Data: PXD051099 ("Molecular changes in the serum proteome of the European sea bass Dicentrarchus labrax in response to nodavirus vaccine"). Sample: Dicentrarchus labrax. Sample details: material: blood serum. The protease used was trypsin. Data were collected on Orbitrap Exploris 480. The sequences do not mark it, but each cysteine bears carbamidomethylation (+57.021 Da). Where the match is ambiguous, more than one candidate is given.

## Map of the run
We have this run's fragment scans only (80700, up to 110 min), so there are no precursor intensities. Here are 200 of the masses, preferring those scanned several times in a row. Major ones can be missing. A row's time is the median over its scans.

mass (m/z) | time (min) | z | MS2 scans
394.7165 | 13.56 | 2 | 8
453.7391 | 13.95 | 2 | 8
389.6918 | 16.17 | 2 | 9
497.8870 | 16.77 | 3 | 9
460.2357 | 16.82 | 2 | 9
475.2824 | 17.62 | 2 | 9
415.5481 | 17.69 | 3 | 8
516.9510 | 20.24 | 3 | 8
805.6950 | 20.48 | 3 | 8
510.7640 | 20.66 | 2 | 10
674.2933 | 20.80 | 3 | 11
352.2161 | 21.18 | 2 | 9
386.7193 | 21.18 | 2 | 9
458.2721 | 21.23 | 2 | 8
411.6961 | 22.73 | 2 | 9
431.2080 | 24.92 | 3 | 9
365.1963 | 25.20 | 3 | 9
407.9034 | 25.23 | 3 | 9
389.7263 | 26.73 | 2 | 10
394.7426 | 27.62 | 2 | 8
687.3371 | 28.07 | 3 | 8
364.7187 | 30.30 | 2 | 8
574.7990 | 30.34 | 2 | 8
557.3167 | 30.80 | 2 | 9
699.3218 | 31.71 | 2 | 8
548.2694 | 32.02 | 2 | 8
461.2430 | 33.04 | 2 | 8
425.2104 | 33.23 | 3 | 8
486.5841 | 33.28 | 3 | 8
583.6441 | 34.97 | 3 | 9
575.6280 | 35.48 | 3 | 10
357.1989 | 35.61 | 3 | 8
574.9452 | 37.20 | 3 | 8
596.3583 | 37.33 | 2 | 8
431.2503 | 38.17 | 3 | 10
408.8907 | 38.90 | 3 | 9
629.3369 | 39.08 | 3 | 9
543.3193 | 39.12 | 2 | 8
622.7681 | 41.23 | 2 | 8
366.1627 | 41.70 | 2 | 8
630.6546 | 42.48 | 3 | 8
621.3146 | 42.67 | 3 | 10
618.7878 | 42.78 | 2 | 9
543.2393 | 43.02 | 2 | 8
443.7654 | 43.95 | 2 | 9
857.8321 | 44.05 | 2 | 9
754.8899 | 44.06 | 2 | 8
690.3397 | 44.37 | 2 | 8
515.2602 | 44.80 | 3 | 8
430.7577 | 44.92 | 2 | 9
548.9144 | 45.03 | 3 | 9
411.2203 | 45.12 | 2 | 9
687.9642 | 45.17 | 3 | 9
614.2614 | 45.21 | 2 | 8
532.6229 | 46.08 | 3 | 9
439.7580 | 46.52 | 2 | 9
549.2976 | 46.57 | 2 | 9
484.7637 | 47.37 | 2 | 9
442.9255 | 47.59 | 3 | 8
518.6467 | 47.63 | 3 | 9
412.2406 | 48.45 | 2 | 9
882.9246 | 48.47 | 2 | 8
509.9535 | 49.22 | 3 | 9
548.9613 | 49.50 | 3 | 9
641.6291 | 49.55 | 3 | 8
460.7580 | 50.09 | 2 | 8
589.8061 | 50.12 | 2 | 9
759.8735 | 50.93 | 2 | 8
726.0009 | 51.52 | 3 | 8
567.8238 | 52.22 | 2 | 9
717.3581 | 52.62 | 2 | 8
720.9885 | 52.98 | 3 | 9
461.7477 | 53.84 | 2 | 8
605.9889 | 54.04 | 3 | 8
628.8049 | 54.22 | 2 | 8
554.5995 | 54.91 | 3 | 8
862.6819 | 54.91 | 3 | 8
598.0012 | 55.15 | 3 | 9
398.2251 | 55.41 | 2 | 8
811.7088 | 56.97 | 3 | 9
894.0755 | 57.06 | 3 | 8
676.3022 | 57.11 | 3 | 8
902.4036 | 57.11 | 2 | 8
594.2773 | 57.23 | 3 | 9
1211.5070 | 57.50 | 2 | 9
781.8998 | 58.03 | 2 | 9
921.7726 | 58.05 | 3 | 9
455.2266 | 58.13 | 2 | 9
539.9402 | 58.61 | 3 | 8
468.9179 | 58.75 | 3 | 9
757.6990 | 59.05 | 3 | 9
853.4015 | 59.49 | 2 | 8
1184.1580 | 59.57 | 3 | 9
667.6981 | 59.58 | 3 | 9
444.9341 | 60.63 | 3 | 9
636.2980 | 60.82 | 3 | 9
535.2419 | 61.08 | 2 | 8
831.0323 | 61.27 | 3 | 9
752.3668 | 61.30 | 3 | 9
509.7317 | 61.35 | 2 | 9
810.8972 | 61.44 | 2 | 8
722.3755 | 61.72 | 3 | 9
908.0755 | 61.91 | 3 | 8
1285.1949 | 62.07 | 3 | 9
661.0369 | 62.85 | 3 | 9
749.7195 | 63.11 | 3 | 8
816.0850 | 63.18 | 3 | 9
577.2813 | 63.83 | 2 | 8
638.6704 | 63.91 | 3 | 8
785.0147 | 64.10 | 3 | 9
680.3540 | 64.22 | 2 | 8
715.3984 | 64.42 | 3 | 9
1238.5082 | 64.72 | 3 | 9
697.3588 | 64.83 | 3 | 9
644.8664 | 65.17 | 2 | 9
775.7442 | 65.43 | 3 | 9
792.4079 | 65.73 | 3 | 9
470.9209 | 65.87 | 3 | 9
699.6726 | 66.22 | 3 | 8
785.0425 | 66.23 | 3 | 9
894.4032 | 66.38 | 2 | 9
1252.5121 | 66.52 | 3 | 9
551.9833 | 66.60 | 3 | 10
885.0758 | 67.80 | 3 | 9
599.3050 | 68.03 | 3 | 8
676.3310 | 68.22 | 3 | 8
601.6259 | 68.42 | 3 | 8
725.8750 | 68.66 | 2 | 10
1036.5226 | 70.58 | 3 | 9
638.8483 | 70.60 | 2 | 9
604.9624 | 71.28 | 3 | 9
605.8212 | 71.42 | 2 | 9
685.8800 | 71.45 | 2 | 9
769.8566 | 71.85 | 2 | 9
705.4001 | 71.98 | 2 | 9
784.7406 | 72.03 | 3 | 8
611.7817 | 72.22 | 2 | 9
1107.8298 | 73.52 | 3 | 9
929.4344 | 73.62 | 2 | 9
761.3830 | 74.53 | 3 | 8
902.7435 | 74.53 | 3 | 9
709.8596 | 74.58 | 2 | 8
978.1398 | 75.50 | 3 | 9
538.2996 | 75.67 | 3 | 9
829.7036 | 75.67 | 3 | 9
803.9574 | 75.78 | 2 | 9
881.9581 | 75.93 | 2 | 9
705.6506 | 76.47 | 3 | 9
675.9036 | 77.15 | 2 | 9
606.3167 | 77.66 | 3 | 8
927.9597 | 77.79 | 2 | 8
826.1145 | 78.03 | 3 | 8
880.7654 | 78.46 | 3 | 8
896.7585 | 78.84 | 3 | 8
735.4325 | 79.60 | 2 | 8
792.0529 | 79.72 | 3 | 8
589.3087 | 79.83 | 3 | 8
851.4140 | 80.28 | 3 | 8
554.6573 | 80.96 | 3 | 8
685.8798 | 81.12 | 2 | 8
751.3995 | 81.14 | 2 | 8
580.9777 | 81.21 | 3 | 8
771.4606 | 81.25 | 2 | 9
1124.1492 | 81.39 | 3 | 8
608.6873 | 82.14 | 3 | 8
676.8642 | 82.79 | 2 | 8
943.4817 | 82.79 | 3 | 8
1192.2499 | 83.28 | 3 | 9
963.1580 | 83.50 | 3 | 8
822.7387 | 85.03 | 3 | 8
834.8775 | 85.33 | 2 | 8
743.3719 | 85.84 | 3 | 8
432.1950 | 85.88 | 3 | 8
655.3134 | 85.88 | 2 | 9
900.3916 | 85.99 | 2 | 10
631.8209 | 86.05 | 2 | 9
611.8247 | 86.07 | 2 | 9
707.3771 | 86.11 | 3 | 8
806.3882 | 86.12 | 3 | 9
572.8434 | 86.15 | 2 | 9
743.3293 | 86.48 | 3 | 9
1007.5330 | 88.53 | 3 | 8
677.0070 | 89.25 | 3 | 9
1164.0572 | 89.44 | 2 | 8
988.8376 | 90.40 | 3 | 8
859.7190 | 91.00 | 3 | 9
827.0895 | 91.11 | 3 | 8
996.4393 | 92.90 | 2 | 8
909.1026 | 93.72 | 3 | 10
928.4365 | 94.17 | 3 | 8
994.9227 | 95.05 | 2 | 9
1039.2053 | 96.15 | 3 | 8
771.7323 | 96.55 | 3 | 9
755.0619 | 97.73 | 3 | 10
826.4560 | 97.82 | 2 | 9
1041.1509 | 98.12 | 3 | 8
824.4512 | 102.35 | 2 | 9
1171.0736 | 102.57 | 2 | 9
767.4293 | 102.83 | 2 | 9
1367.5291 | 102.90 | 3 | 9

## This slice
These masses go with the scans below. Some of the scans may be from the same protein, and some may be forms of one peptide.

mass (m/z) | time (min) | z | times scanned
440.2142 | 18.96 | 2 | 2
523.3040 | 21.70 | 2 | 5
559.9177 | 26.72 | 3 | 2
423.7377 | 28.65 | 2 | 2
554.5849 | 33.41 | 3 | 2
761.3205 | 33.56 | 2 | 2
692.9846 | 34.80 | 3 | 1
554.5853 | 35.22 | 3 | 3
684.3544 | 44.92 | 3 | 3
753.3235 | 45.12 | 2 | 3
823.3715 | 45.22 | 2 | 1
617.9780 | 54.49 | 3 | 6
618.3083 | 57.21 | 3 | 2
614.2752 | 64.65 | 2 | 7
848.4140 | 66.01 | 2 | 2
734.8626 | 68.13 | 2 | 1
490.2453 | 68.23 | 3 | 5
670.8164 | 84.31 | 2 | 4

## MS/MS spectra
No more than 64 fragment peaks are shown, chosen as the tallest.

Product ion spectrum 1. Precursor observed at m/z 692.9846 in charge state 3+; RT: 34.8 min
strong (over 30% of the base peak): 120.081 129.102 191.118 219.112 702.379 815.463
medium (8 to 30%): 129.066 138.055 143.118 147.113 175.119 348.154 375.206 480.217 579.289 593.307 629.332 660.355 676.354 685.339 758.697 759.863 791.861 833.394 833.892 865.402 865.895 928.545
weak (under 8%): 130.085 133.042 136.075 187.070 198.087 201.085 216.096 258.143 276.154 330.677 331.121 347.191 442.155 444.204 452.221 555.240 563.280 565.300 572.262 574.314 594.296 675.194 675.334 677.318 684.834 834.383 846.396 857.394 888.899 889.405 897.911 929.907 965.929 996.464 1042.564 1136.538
Ion assignments: 147.113 [y1], 276.154 [y2], 347.191 [y3], 574.314 [y5], 791.861 [y14^2+], 865.402 [y15^2+], 929.907 [y16^2+], 219.112 [b2], 348.154 [b3], 965.929 [b17^2+], 129.102 [y1-H2O], 130.085 [y1-NH3], 258.143 [y2-H2O], 759.863 [y14-CH4SO^2+], 833.394 [y15-CH4SO^2+], 897.911 [y16-CH4SO^2+], 191.118 [a2], 120.081 [imm. F], 833.892 [y15-CH4SO^2+ 13C]
Match: FAEFGNQM(+15.99)TEM(+15.99)GKNLAEK
Reliability: highly likely, 90%

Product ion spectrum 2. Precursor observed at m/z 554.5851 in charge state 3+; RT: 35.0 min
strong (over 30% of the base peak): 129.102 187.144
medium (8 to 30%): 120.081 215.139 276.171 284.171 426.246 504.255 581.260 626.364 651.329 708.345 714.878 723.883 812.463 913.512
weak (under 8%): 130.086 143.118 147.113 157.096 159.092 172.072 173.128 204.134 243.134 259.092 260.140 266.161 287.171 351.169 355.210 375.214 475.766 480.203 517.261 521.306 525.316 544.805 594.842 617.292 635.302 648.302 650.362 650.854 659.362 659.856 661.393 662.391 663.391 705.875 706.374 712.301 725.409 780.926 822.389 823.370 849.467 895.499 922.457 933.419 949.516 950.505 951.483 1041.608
Ion assignments: 147.113 [y1], 204.134 [y2], 351.169 [y3], 581.260 [y5], 712.301 [y6], 375.214 [b3], 504.255 [b4], 651.329 [b5], 708.345 [b6], 822.389 [b7], 129.102 [y1-H2O], 130.086 [y1-NH3], 287.171 [y3-CH4SO], 517.261 [y5-CH4SO], 648.302 [y6-CH4SO], 933.419 [b8-NH3], 120.081 [imm. F]
Match: RFAEFGNQMTEM(+15.99)GK
Reliability: almost certain, 99%
Likely interfering peptide: TLEEFKTSVTVAAHK [z=3] - 215.139 [b2], 284.171 [y2], 355.210 [y3], 426.246 [y4], 525.316 [y5], 626.364 [y6], 812.463 [y8], 913.512 [y9], 1041.608 [y10]

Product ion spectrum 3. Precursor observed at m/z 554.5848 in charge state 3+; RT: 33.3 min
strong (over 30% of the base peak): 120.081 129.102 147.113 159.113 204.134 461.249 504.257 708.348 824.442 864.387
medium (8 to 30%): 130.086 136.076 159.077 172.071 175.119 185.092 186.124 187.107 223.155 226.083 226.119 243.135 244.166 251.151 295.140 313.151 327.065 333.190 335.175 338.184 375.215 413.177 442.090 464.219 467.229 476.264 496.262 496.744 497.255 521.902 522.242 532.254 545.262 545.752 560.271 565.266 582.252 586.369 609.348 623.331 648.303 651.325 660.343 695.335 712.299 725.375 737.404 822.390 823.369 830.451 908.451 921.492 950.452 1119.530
The same precursor as scan 2, but 2 min earlier. A modification may sit on another residue here, which would move the fragments between the two sites. Shared peaks include that scan's b3, b4, b5, b6, b7, y1, y2 and y6.
Ion assignments: 147.113 [y1], 204.134 [y2], 335.175 [y3], 464.219 [y4], 565.266 [y5], 712.299 [y6], 375.215 [b3], 504.257 [b4], 651.325 [b5], 708.348 [b6], 822.390 [b7], 950.452 [b8], 129.102 [y1-H2O], 130.086 [y1-NH3], 186.124 [y2-H2O], 187.107 [y2-NH3], 648.303 [y6-CH4SO], 476.264 [a4], 623.331 [a5], 120.081 [imm. F]
Match: RFAEFGNQM(+15.99)TEMGK
Reliability: almost certain, 99%

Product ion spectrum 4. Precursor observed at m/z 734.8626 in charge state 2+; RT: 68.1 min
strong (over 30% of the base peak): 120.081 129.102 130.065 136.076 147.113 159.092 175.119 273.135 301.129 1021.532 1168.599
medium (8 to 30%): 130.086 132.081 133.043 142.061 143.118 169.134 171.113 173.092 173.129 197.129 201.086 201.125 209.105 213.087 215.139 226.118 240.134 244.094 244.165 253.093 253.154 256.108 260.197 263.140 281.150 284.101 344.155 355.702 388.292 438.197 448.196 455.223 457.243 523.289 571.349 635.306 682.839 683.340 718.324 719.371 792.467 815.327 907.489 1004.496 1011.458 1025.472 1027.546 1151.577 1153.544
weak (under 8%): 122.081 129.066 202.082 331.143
Ion assignments: 147.113 [y1], 260.197 [y2], 388.292 [y3], 792.467 [y6], 907.489 [y7], 1021.532 [y8], 1168.599 [y9], 301.129 [b2], 448.196 [b3], 129.102 [y1-H2O], 130.086 [y1-NH3], 1004.496 [y8-NH3], 1151.577 [y9-NH3], 284.101 [b2-NH3], 273.135 [a2], 244.094 [int. DQ], 120.081 [imm. F], 159.092 [imm. W]
Match: NWFNDQFEKLK
Reliability: almost certain, 99%

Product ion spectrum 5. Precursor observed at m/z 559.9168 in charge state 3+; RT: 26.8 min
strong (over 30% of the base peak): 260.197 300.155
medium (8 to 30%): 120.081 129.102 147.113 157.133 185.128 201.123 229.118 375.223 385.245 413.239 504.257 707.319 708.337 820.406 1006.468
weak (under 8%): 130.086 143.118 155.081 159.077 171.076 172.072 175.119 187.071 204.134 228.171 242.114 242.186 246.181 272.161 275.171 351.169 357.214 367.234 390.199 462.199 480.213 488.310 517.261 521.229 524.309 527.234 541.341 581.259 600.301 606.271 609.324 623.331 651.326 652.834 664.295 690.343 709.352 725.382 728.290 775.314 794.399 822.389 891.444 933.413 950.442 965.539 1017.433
Against scan 2, this peptide measures about 16.00 Da heavier. Recurring here: scan 2's b4, b5, b6, b7, y1, y2, y3 and y5. Moved by the same mass: that scan's y6 to 728.290.
Ion assignments: 147.113 [y1], 204.134 [y2], 351.169 [y3], 480.213 [y4], 581.259 [y5], 728.290 [y6], 504.257 [b4], 651.326 [b5], 708.337 [b6], 822.389 [b7], 950.442 [b8], 664.295 [b11^2+], 129.102 [y1-H2O], 130.086 [y1-NH3], 462.199 [y4-H2O], 517.261 [y5-CH4SO], 690.343 [b6-H2O], 933.413 [b8-NH3], 623.331 [a5], 794.399 [a7], 120.081 [imm. F]
Match: RFAEFGNQM(+15.99)TEM(+15.99)GK
Reliability: almost certain, 99%
Likely interfering peptide: IDAITTDDAGK [z=2] - 229.118 [b2], 275.171 [y3], 300.155 [b3], 390.199 [y4], 413.239 [b4], 606.271 [y6], 707.319 [y7], 820.406 [y8], 891.444 [y9], 1006.468 [y10]

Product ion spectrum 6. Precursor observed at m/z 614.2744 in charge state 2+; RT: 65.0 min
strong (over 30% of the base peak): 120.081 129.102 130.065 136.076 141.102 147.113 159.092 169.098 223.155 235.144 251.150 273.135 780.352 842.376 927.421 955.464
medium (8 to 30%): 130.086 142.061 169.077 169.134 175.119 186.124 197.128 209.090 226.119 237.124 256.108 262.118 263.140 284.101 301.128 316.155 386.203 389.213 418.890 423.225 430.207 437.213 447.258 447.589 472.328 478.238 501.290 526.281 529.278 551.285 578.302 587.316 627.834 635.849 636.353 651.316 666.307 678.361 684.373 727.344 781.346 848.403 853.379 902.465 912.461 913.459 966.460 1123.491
Compared with scan 4, this peptide measures about 241.18 Da lighter. Shared peaks include scan 4's b2 and y1. Shifted by that mass: that scan's y6 to 551.285 (y4 here), y7 to 666.307 (y5 here), y8 to 780.352 (y6 here), y9 to 927.421 (y7 here).
Ion assignments: 147.113 [y1], 423.225 [y3], 551.285 [y4], 666.307 [y5], 780.352 [y6], 927.421 [y7], 301.128 [b2], 129.102 [y1-H2O], 130.086 [y1-NH3], 284.101 [b2-NH3], 273.135 [a2], 120.081 [imm. F], 159.092 [imm. W]
Match: NWFNDQFEK
Reliability: almost certain, 99%

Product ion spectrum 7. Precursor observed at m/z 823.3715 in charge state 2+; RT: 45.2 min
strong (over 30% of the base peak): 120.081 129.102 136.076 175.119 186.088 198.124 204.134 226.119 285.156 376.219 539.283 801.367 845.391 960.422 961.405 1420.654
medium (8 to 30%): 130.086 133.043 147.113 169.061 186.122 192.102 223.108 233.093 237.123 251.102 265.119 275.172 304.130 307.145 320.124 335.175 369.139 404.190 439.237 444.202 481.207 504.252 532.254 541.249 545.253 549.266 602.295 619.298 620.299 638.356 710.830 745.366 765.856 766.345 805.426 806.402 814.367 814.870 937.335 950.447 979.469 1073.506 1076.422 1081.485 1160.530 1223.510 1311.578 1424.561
Relative to scan 3, this peptide measures about 16.00 Da lighter. The peaks in common include scan 3's b4, b8, y1, y2 and y3.
Ion assignments: 147.113 [y1], 204.134 [y2], 335.175 [y3], 504.252 [b4], 950.447 [b8], 1081.485 [b9], 541.249 [b9^2+], 1311.578 [b11], 129.102 [y1-H2O], 130.086 [y1-NH3], 186.122 [y2-H2O], 814.367 [prec-H2O^2+], 814.870 [prec-NH3^2+], 120.081 [imm. F]
Match: RFAEFGNQMTEMGK
Reliability: highly likely, 85%
Likely interfering peptide: YTGQFCECSNFDCPYHNDR [z=3] - 175.119 [y1], 265.119 [b2], 404.190 [y3], 801.367 [y6], 1076.422 [y8], 1424.561 [y11]

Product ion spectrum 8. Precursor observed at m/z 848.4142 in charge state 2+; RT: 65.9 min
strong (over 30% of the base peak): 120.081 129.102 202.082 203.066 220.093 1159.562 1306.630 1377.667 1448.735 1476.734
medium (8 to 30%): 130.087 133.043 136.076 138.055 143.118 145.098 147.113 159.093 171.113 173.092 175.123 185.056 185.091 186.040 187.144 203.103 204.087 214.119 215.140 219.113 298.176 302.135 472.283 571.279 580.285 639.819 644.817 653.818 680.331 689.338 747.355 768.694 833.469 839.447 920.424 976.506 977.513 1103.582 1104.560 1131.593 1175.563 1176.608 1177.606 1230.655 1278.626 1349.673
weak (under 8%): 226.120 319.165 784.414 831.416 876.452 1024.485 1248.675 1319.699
Ion assignments: 220.093 [y2], 319.165 [y3], 203.103 [b2], 1159.562 [b10], 580.285 [b10^2+], 1306.630 [b11], 653.818 [b11^2+], 1377.667 [b12], 689.338 [b12^2+], 1476.734 [b13], 202.082 [y2-H2O], 203.066 [y2-NH3], 302.135 [y3-NH3], 185.091 [b2-H2O], 298.176 [b3-H2O], 571.279 [b10-H2O^2+], 644.817 [b11-H2O^2+], 680.331 [b12-H2O^2+], 1349.673 [a12], 1448.735 [a13], 143.118 [int. AV-CO], 171.113 [int. AV], 187.144 [int. TL-CO], 214.119 [int. VN], 215.140 [int. TL], 219.113 [int. FA], 120.081 [imm. F]
Match: TTLDQIRDSEFAVNS
Reliability: highly likely, 90%

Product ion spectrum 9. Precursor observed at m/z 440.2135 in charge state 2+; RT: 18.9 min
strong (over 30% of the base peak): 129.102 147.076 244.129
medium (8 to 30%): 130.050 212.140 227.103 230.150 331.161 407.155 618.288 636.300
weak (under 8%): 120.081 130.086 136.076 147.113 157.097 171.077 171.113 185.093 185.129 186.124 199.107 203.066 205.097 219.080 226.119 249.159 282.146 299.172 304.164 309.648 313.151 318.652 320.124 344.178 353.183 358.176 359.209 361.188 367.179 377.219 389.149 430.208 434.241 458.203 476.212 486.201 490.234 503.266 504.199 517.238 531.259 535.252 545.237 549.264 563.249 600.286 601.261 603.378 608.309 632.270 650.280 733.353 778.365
Ion assignments: 147.076 [y1], 244.129 [y2], 331.161 [y3], 650.280 [y6], 230.150 [b2], 377.219 [b3], 434.241 [b4], 549.264 [b5], 636.300 [b6], 318.652 [b6^2+], 733.353 [b7], 367.179 [b7^2+], 130.050 [y1-NH3], 226.119 [y2-H2O], 227.103 [y2-NH3], 313.151 [y3-H2O], 632.270 [y6-H2O], 212.140 [b2-H2O], 359.209 [b3-H2O], 531.259 [b5-H2O], 618.288 [b6-H2O], 309.648 [b6-H2O^2+], 358.176 [b7-H2O^2+], 157.097 [int. SP-CO], 185.093 [int. SP], 203.066 [int. DS], 205.097 [int. FG], 320.124 [int. FGD], 407.155 [int. FGDS], 120.081 [imm. F]
Match: TKFGDSPQ
Reliability: almost certain, 99%

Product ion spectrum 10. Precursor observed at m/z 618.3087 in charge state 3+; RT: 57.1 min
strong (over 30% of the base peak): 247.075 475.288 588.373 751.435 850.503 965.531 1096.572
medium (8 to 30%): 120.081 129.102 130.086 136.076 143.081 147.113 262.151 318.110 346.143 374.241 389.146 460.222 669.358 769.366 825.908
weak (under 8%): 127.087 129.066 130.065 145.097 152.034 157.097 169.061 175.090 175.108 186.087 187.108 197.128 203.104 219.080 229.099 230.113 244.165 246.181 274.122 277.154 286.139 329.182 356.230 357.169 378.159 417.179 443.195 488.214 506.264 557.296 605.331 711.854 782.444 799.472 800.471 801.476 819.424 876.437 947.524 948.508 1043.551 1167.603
Ion assignments: 262.151 [y2], 711.854 [y12^2+], 769.366 [y13^2+], 825.908 [y14^2+], 876.437 [y15^2+], 203.104 [b2], 230.113 [y4-NH3^2+], 175.108 [a2], 120.081 [imm. F]
Match: TTLDQIRDSEFAVN(+0.98)SR
Reliability: less likely, 20%
Other contenders: TTLDQ(+0.98)IRDSEFAVNSR (less likely, 15%)

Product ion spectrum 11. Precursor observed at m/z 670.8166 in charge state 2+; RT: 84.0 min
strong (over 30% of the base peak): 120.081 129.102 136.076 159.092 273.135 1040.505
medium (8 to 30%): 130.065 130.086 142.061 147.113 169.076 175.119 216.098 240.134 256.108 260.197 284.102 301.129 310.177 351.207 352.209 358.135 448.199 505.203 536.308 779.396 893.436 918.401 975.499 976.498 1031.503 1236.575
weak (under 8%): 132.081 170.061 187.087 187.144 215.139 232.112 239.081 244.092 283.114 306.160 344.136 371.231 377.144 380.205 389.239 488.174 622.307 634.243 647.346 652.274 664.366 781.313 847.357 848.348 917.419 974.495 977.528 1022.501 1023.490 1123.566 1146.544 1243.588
Against scan 6, the neutral mass is about 113.08 Da heavier. Recurring here: that scan's b2. Moved by the same mass: scan 6's y1 to 260.197 (y2 here), y3 to 536.308 (y4 here), y4 to 664.366 (y5 here), y5 to 779.396 (y6 here), y6 to 893.436 (y7 here).
Ion assignments: 260.197 [y2], 389.239 [y3], 536.308 [y4], 664.366 [y5], 779.396 [y6], 893.436 [y7], 1040.505 [y8], 301.129 [b2], 448.199 [b3], 371.231 [y3-H2O], 647.346 [y5-NH3], 1022.501 [y8-H2O], 284.102 [b2-NH3], 273.135 [a2], 216.098 [int. DQ-CO], 244.092 [int. DQ], 358.135 [int. NDQ], 377.144 [int. FND], 505.203 [int. FNDQ], 120.081 [imm. F], 159.092 [imm. W]
Match: NWFNDQFEKL
Reliability: almost certain, 99%

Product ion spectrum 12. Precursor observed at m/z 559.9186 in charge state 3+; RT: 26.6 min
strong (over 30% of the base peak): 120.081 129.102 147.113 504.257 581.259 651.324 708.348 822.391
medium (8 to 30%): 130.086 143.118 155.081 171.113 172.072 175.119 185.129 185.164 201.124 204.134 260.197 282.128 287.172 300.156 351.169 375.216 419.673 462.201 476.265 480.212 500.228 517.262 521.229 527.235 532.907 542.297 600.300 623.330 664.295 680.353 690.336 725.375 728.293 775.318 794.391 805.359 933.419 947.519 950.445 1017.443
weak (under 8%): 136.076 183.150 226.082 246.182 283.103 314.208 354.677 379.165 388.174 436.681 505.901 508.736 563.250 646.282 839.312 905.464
Same precursor as scan 5 and at about the same time. The peaks in common include scan 5's b8, b11^2+, y1, y2, y3, y4, y5 and y6.
Ion assignments: 147.113 [y1], 204.134 [y2], 351.169 [y3], 480.212 [y4], 581.259 [y5], 728.293 [y6], 375.216 [b3], 504.257 [b4], 651.324 [b5], 708.348 [b6], 354.677 [b6^2+], 822.391 [b7], 950.445 [b8], 664.295 [b11^2+], 129.102 [y1-H2O], 130.086 [y1-NH3], 287.172 [y3-CH4SO], 462.201 [y4-H2O], 517.262 [y5-CH4SO], 563.250 [y5-H2O], 282.128 [y5-H2O^2+], 419.673 [y7-H2O^2+], 690.336 [b6-H2O], 805.359 [b7-NH3], 933.419 [b8-NH3], 476.265 [a4], 623.330 [a5], 680.353 [a6], 794.391 [a7], 172.072 [int. GN], 120.081 [imm. F]
Match: RFAEFGNQM(+15.99)TEM(+15.99)GK
Reliability: almost certain, 99%

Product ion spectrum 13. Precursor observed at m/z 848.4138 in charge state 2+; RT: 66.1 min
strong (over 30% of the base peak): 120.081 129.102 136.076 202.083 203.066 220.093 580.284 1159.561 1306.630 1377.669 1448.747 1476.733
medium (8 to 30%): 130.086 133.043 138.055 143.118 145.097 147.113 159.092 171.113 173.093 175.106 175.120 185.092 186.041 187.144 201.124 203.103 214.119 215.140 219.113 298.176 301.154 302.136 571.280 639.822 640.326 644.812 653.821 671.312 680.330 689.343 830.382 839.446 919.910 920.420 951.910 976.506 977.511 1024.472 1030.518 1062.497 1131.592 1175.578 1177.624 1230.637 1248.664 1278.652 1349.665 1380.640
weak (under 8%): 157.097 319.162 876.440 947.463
Same precursor as scan 8 and at about the same time. Shared peaks include that scan's b10^2+, b11, b11^2+, b12, b12^2+, b13, y2 and y3.
Ion assignments: 220.093 [y2], 319.162 [y3], 1024.472 [y9], 1380.640 [y12], 203.103 [b2], 1030.518 [b9], 1159.561 [b10], 580.284 [b10^2+], 1306.630 [b11], 653.821 [b11^2+], 1377.669 [b12], 689.343 [b12^2+], 1476.733 [b13], 202.083 [y2-H2O], 203.066 [y2-NH3], 301.154 [y3-H2O], 302.136 [y3-NH3], 185.092 [b2-H2O], 298.176 [b3-H2O], 571.280 [b10-H2O^2+], 644.812 [b11-H2O^2+], 680.330 [b12-H2O^2+], 175.106 [a2], 1349.665 [a12], 1448.747 [a13], 143.118 [int. AV-CO], 171.113 [int. AV], 187.144 [int. TL-CO], 214.119 [int. VN], 215.140 [int. TL], 219.113 [int. FA], 120.081 [imm. F]
Match: TTLDQIRDSEFAVNS
Reliability: almost certain, 99%

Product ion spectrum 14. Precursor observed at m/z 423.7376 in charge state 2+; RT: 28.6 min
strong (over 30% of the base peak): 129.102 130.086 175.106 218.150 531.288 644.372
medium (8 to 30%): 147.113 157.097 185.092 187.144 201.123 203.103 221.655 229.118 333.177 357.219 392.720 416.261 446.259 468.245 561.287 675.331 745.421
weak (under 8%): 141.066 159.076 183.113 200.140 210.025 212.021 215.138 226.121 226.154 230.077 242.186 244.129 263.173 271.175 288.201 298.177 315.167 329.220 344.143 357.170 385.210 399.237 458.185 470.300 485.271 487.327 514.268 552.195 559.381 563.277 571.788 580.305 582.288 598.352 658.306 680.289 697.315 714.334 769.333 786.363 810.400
Ion assignments: 288.201 [y2], 416.261 [y3], 531.288 [y4], 644.372 [y5], 745.421 [y6], 203.103 [b2], 271.175 [y2-NH3], 399.237 [y3-NH3], 185.092 [b2-H2O], 298.177 [b3-H2O], 175.106 [a2]
Match: TTLDQIR
Reliability: highly likely, 90%

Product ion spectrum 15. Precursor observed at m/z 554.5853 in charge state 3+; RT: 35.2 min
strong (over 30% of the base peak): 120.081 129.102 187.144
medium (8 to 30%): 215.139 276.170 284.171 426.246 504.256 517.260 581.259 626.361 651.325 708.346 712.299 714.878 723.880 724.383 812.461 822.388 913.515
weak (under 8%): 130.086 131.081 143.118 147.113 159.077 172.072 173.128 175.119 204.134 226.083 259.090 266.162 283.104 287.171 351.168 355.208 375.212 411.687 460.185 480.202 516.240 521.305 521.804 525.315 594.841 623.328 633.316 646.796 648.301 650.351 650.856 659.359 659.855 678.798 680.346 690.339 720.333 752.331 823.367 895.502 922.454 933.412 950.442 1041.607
Same precursor as scan 2 and at about the same time. Shared peaks include scan 2's b5, b6, b7, y1, y2, y3, y5 and y6.
Ion assignments: 147.113 [y1], 204.134 [y2], 351.168 [y3], 581.259 [y5], 712.299 [y6], 375.212 [b3], 504.256 [b4], 651.325 [b5], 708.346 [b6], 822.388 [b7], 950.442 [b8], 129.102 [y1-H2O], 130.086 [y1-NH3], 287.171 [y3-CH4SO], 517.260 [y5-CH4SO], 648.301 [y6-CH4SO], 633.316 [b5-H2O], 690.339 [b6-H2O], 933.412 [b8-NH3], 623.328 [a5], 680.346 [a6], 922.454 [a8], 120.081 [imm. F]
Match: RFAEFGNQMTEM(+15.99)GK
Reliability: almost certain, 99%
Likely interfering peptide: TLEEFKTSVTVAAHK [z=3] - 215.139 [b2], 284.171 [y2], 355.208 [y3], 426.246 [y4], 525.315 [y5], 626.361 [y6], 812.461 [y8], 1041.607 [y10]

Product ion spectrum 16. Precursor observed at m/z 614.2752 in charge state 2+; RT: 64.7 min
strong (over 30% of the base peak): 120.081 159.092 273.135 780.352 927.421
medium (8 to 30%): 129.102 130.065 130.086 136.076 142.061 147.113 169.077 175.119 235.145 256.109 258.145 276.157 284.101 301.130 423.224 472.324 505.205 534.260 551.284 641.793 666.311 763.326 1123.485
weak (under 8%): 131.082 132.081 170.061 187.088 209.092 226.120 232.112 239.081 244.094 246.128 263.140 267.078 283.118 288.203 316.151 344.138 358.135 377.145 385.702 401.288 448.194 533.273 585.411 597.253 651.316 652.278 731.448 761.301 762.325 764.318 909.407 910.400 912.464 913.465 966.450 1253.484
The same precursor as scan 6 and at about the same time. The peaks in common include that scan's b2, y1, y3, y4, y5, y6 and y7.
Ion assignments: 147.113 [y1], 276.157 [y2], 423.224 [y3], 551.284 [y4], 666.311 [y5], 780.352 [y6], 927.421 [y7], 301.130 [b2], 448.194 [b3], 129.102 [y1-H2O], 130.086 [y1-NH3], 258.145 [y2-H2O], 533.273 [y4-H2O], 534.260 [y4-NH3], 763.326 [y6-NH3], 909.407 [y7-H2O], 910.400 [y7-NH3], 283.118 [b2-H2O], 284.101 [b2-NH3], 273.135 [a2], 244.094 [int. DQ], 358.135 [int. NDQ], 377.145 [int. FND], 505.205 [int. FNDQ], 120.081 [imm. F], 159.092 [imm. W]
Match: NWFNDQFEK
Reliability: almost certain, 99%
Likely interfering peptide: GTDDRTDFDNDIALIR [z=3] - 175.119 [y1], 288.203 [y2], 401.288 [y3], 472.324 [y4], 585.411 [y5], 761.301 [b7]

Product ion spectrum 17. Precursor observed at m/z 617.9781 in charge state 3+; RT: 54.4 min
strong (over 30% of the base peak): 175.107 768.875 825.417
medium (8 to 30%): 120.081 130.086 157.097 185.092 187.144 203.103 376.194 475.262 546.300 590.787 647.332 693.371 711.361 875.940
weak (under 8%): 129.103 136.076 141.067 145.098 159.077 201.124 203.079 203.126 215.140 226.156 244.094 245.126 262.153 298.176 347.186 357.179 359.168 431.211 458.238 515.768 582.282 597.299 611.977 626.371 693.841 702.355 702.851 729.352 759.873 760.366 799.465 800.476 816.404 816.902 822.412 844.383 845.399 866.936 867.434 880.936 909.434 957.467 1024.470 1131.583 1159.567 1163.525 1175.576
Relative to scan 8, this peptide measures about 156.10 Da heavier. Recurring here: that scan's b2 and b10. Moved by the same mass: scan 8's y2 to 376.194 (y3 here), y3 to 475.262 (y4 here).
Ion assignments: 262.153 [y2], 376.194 [y3], 475.262 [y4], 546.300 [y5], 693.371 [y6], 347.186 [y6^2+], 822.412 [y7], 1024.470 [y9], 590.787 [y10^2+], 647.332 [y11^2+], 711.361 [y12^2+], 768.875 [y13^2+], 825.417 [y14^2+], 875.940 [y15^2+], 203.103 [b2], 431.211 [b4], 1159.567 [b10], 245.126 [y2-NH3], 359.168 [y3-NH3], 458.238 [y4-NH3], 582.282 [y10-NH3^2+], 702.355 [y12-H2O^2+], 702.851 [y12-NH3^2+], 759.873 [y13-H2O^2+], 760.366 [y13-NH3^2+], 816.404 [y14-H2O^2+], 816.902 [y14-NH3^2+], 866.936 [y15-H2O^2+], 867.434 [y15-NH3^2+], 185.092 [b2-H2O], 298.176 [b3-H2O], 175.107 [a2], 611.977 [prec-H2O^3+], 187.144 [int. TL-CO], 215.140 [int. TL], 244.094 [int. DQ], 357.179 [int. LDQ], 120.081 [imm. F]
Match: TTLDQIRDSEFAVNSR
Reliability: almost certain, 99%

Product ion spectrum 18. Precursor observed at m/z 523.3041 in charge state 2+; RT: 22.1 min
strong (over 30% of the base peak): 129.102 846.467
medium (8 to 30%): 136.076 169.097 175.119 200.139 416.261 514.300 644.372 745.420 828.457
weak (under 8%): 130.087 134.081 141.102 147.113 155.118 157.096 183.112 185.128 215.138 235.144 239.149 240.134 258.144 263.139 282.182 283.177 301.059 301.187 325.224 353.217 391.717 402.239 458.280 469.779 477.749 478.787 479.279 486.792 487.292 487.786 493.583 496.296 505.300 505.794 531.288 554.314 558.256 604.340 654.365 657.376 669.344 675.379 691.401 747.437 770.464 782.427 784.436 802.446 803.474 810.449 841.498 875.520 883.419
Compared with scan 14, the neutral mass is about 199.13 Da heavier. Recurring here: scan 14's y3, y4, y5 and y6. Moved by the same mass: that scan's b2 to 402.239 (b4 here).
Ion assignments: 175.119 [y1], 416.261 [y3], 531.288 [y4], 644.372 [y5], 745.420 [y6], 846.467 [y7], 487.786 [y8^2+], 200.139 [b2], 301.187 [b3], 402.239 [b4], 828.457 [y7-H2O], 183.112 [b2-NH3], 283.177 [b3-H2O], 514.300 [prec-H2O^2+], 215.138 [int. TL]
Match: AKTTLDQIR
Reliability: almost certain, 99%

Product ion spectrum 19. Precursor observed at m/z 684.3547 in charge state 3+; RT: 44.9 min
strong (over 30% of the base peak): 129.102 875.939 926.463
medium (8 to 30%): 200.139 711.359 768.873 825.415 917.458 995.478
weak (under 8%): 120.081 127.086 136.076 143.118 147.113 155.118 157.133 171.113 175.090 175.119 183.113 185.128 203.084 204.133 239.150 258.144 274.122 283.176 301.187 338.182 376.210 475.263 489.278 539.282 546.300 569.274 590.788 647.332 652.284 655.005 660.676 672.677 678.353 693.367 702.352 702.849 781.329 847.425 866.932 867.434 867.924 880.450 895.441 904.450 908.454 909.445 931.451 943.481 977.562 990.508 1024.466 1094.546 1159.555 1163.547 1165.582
Relative to scan 17, the neutral mass is about 199.13 Da heavier. Shared peaks include scan 17's y6, y9, y10^2+, y11^2+, y12^2+, y13^2+, y14^2+ and y15^2+.
Ion assignments: 175.119 [y1], 475.263 [y4], 546.300 [y5], 693.367 [y6], 909.445 [y8], 1024.466 [y9], 590.788 [y10^2+], 647.332 [y11^2+], 711.359 [y12^2+], 768.873 [y13^2+], 825.415 [y14^2+], 875.939 [y15^2+], 926.463 [y16^2+], 990.508 [y17^2+], 660.676 [y17^3+], 200.139 [b2], 301.187 [b3], 338.182 [y6-H2O^2+], 1163.547 [y10-NH3], 702.352 [y12-H2O^2+], 702.849 [y12-NH3^2+], 866.932 [y15-H2O^2+], 867.434 [y15-NH3^2+], 917.458 [y16-H2O^2+], 183.113 [b2-NH3], 283.176 [b3-H2O], 678.353 [prec-H2O^3+], 143.118 [int. AV-CO], 171.113 [int. AV], 120.081 [imm. F]
Match: AKTTLDQIRDSEFAVNSR
Reliability: almost certain, 99%

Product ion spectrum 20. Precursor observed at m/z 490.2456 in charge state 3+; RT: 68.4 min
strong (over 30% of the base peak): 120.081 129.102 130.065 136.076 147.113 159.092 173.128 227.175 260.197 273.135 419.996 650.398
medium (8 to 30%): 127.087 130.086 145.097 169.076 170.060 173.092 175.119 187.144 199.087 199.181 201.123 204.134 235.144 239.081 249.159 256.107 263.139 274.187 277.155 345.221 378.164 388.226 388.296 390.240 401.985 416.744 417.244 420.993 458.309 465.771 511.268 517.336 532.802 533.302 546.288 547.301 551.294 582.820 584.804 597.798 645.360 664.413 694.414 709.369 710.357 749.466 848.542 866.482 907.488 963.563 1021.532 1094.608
The same neutral mass as scan 4, at another charge and at about the same time. The peaks in common include scan 4's y1, y2, y3, y7 and y8.
Ion assignments: 147.113 [y1], 260.197 [y2], 388.296 [y3], 517.336 [y4], 907.488 [y7], 1021.532 [y8], 511.268 [y8^2+], 584.804 [y9^2+], 129.102 [y1-H2O], 130.086 [y1-NH3], 388.226 [y6-NH3^2+], 273.135 [a2], 120.081 [imm. F], 159.092 [imm. W]
Match: NWFNDQFEKLK
Reliability: almost certain, 99%
Likely interfering peptide: TVTAMDVVYALKR [z=3] - 175.119 [y1], 201.123 [b2], 650.398 [y5], 749.466 [y6], 963.563 [y8], 1094.608 [y9]

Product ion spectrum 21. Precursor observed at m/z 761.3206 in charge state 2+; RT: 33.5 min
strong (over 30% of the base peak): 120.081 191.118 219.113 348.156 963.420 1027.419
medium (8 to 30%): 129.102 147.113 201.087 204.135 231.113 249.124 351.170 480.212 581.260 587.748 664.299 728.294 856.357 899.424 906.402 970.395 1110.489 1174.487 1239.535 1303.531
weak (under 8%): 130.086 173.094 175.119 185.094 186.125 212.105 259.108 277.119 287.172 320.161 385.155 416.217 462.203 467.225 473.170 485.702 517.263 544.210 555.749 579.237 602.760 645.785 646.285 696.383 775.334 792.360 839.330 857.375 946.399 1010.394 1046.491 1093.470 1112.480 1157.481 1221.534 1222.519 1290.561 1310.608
Against scan 2, this peptide measures about 140.11 Da lighter. Shared peaks include that scan's y1, y2, y3 and y5.
Ion assignments: 147.113 [y1], 204.135 [y2], 351.170 [y3], 480.212 [y4], 581.260 [y5], 728.294 [y6], 856.357 [y7], 970.395 [y8], 485.702 [y8^2+], 1027.419 [y9], 1174.487 [y10], 587.748 [y10^2+], 1303.531 [y11], 219.113 [b2], 348.156 [b3], 129.102 [y1-H2O], 130.086 [y1-NH3], 186.125 [y2-H2O], 287.172 [y3-CH4SO], 416.217 [y4-CH4SO], 462.203 [y4-H2O], 517.263 [y5-CH4SO], 664.299 [y6-CH4SO], 792.360 [y7-CH4SO], 839.330 [y7-NH3], 906.402 [y8-CH4SO], 963.420 [y9-CH4SO], 1010.394 [y9-NH3], 1110.489 [y10-CH4SO], 555.749 [y10-CH4SO^2+], 579.237 [y10-NH3^2+], 1239.535 [y11-CH4SO], 191.118 [a2], 320.161 [a3], 173.094 [int. AE-CO], 201.087 [int. AE], 249.124 [int. EF-CO], 259.108 [int. EF-H2O], 277.119 [int. EF], 120.081 [imm. F]
Match: FAEFGNQM(+15.99)TEM(+15.99)GK
Reliability: almost certain, 99%

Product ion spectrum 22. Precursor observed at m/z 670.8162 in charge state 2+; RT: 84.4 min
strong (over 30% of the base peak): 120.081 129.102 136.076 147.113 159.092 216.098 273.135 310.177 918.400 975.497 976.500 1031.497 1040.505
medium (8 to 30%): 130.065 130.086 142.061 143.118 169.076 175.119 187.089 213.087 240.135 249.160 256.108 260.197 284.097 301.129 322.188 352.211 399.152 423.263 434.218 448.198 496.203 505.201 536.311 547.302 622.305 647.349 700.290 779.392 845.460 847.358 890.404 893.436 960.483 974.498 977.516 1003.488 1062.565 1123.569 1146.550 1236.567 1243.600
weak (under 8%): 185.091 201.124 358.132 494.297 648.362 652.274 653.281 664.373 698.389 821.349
Same precursor as scan 11 and at about the same time. The peaks in common include that scan's b2, b3, y2, y4, y5, y6, y7 and y8.
Ion assignments: 260.197 [y2], 536.311 [y4], 664.373 [y5], 779.392 [y6], 893.436 [y7], 1040.505 [y8], 301.129 [b2], 448.198 [b3], 273.135 [a2], 505.201 [int. FNDQ], 120.081 [imm. F], 159.092 [imm. W]
Match: NWFNDQFEKL
Reliability: highly likely, 90%

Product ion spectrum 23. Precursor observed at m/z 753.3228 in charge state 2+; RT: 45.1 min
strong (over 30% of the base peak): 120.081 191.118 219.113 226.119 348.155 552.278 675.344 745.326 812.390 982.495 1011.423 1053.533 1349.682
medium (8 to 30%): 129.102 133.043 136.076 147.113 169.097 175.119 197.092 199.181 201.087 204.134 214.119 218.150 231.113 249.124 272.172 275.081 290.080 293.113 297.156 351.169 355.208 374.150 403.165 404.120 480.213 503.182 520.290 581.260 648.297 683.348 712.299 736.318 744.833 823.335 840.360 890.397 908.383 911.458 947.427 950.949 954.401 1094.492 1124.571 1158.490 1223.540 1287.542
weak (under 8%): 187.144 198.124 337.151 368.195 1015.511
Compared with scan 21, the neutral mass is about 16.00 Da lighter. Recurring here: scan 21's b2, b3, y1, y2, y3, y4 and y5. Shifted by that mass: scan 21's y6 to 712.299, y7 to 840.360, y8 to 954.401, y9 to 1011.423, y10 to 1158.490.
Ion assignments: 147.113 [y1], 204.134 [y2], 351.169 [y3], 480.213 [y4], 581.260 [y5], 712.299 [y6], 840.360 [y7], 954.401 [y8], 1011.423 [y9], 1158.490 [y10], 1287.542 [y11], 219.113 [b2], 348.155 [b3], 129.102 [y1-H2O], 648.297 [y6-CH4SO], 823.335 [y7-NH3], 947.427 [y9-CH4SO], 1094.492 [y10-CH4SO], 1223.540 [y11-CH4SO], 191.118 [a2], 374.150 [int. NQM], 120.081 [imm. F]
Match: FAEFGNQMTEM(+15.99)GK
Reliability: almost certain, 99%

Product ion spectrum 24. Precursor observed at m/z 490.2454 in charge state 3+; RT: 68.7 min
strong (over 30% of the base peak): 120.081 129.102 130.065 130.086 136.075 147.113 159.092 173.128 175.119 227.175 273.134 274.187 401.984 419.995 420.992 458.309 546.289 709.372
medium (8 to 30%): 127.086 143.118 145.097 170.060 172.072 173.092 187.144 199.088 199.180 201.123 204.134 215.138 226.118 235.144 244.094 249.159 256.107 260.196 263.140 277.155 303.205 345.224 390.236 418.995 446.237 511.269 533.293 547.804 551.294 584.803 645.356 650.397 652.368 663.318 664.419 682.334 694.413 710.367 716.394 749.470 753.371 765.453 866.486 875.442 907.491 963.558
Same precursor as scan 20 and at about the same time. Shared peaks include scan 20's y1, y2, y7, y8^2+ and y9^2+.
Ion assignments: 147.113 [y1], 260.196 [y2], 907.491 [y7], 511.269 [y8^2+], 584.803 [y9^2+], 129.102 [y1-H2O], 130.086 [y1-NH3], 273.134 [a2], 120.081 [imm. F], 159.092 [imm. W]
Match: NWFNDQFEKLK
Reliability: almost certain, 99%
Likely interfering peptide: AHGATIMAAVGDAVGK [z=3] - 204.134 [y2], 303.205 [y3], 546.289 [y6], 551.294 [b6], 645.356 [y7], 682.334 [b7], 716.394 [y8], 753.371 [b8]

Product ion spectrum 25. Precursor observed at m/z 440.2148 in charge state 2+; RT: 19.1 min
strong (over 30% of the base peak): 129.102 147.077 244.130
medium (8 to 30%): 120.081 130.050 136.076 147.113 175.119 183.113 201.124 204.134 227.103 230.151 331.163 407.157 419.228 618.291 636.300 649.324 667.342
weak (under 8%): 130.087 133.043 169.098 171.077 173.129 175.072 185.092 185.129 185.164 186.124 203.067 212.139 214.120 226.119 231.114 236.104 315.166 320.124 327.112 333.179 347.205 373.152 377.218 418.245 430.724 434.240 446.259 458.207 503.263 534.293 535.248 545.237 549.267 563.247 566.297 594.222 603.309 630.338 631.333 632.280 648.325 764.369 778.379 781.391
The same precursor as scan 9 and at about the same time. Recurring here: that scan's b2, b3, b4, b5, b6, y1, y2 and y3.
Ion assignments: 147.077 [y1], 244.130 [y2], 331.163 [y3], 778.379 [y7], 230.151 [b2], 377.218 [b3], 434.240 [b4], 549.267 [b5], 636.300 [b6], 130.050 [y1-NH3], 226.119 [y2-H2O], 227.103 [y2-NH3], 212.139 [b2-H2O], 618.291 [b6-H2O], 320.124 [int. FGD], 407.157 [int. FGDS], 120.081 [imm. F]
Match: TKFGDSPQ
Reliability: almost certain, 99%

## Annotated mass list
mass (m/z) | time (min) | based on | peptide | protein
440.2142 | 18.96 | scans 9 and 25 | TKFGDSPQ | apoc1
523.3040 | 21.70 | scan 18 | AKTTLDQIR | apoc1
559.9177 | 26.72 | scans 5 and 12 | RFAEFGNQM(+15.99)TEM(+15.99)GK | apoc1
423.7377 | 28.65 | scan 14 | TTLDQIR | apoc1
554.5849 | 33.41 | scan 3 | RFAEFGNQM(+15.99)TEMGK | apoc1
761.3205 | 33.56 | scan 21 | FAEFGNQM(+15.99)TEM(+15.99)GK | apoc1
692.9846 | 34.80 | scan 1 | FAEFGNQM(+15.99)TEM(+15.99)GKNLAEK | apoc1
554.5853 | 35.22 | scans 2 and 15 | RFAEFGNQMTEM(+15.99)GK | apoc1
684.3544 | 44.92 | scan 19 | AKTTLDQIRDSEFAVNSR | apoc1
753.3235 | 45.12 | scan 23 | FAEFGNQMTEM(+15.99)GK | apoc1
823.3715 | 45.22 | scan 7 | RFAEFGNQMTEMGK | apoc1
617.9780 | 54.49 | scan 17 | TTLDQIRDSEFAVNSR | apoc1
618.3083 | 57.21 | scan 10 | TTLDQIRDSEFAVN(+0.98)SR (only a guess) | apoc1, if the peptide is right
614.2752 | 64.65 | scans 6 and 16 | NWFNDQFEK | apoc1
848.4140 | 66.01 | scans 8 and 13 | TTLDQIRDSEFAVNS | apoc1
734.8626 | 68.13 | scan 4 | NWFNDQFEKLK | apoc1
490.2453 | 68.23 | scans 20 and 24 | NWFNDQFEKLK | apoc1
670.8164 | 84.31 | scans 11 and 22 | NWFNDQFEKL | apoc1

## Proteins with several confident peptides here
- Scans 1, 2, 3, 4, 5, 6, 7, 8, 9, 11, 12, 13, 14, 15, 16, 17, 18, 19, 20, 21, 22, 23, 24 and 25: 12 peptides of Apolipoprotein C-I (apoc1, A0A8P4K6A5). These scans cover residues 28-83 of its 83 residues. Scan 10 may belong here too.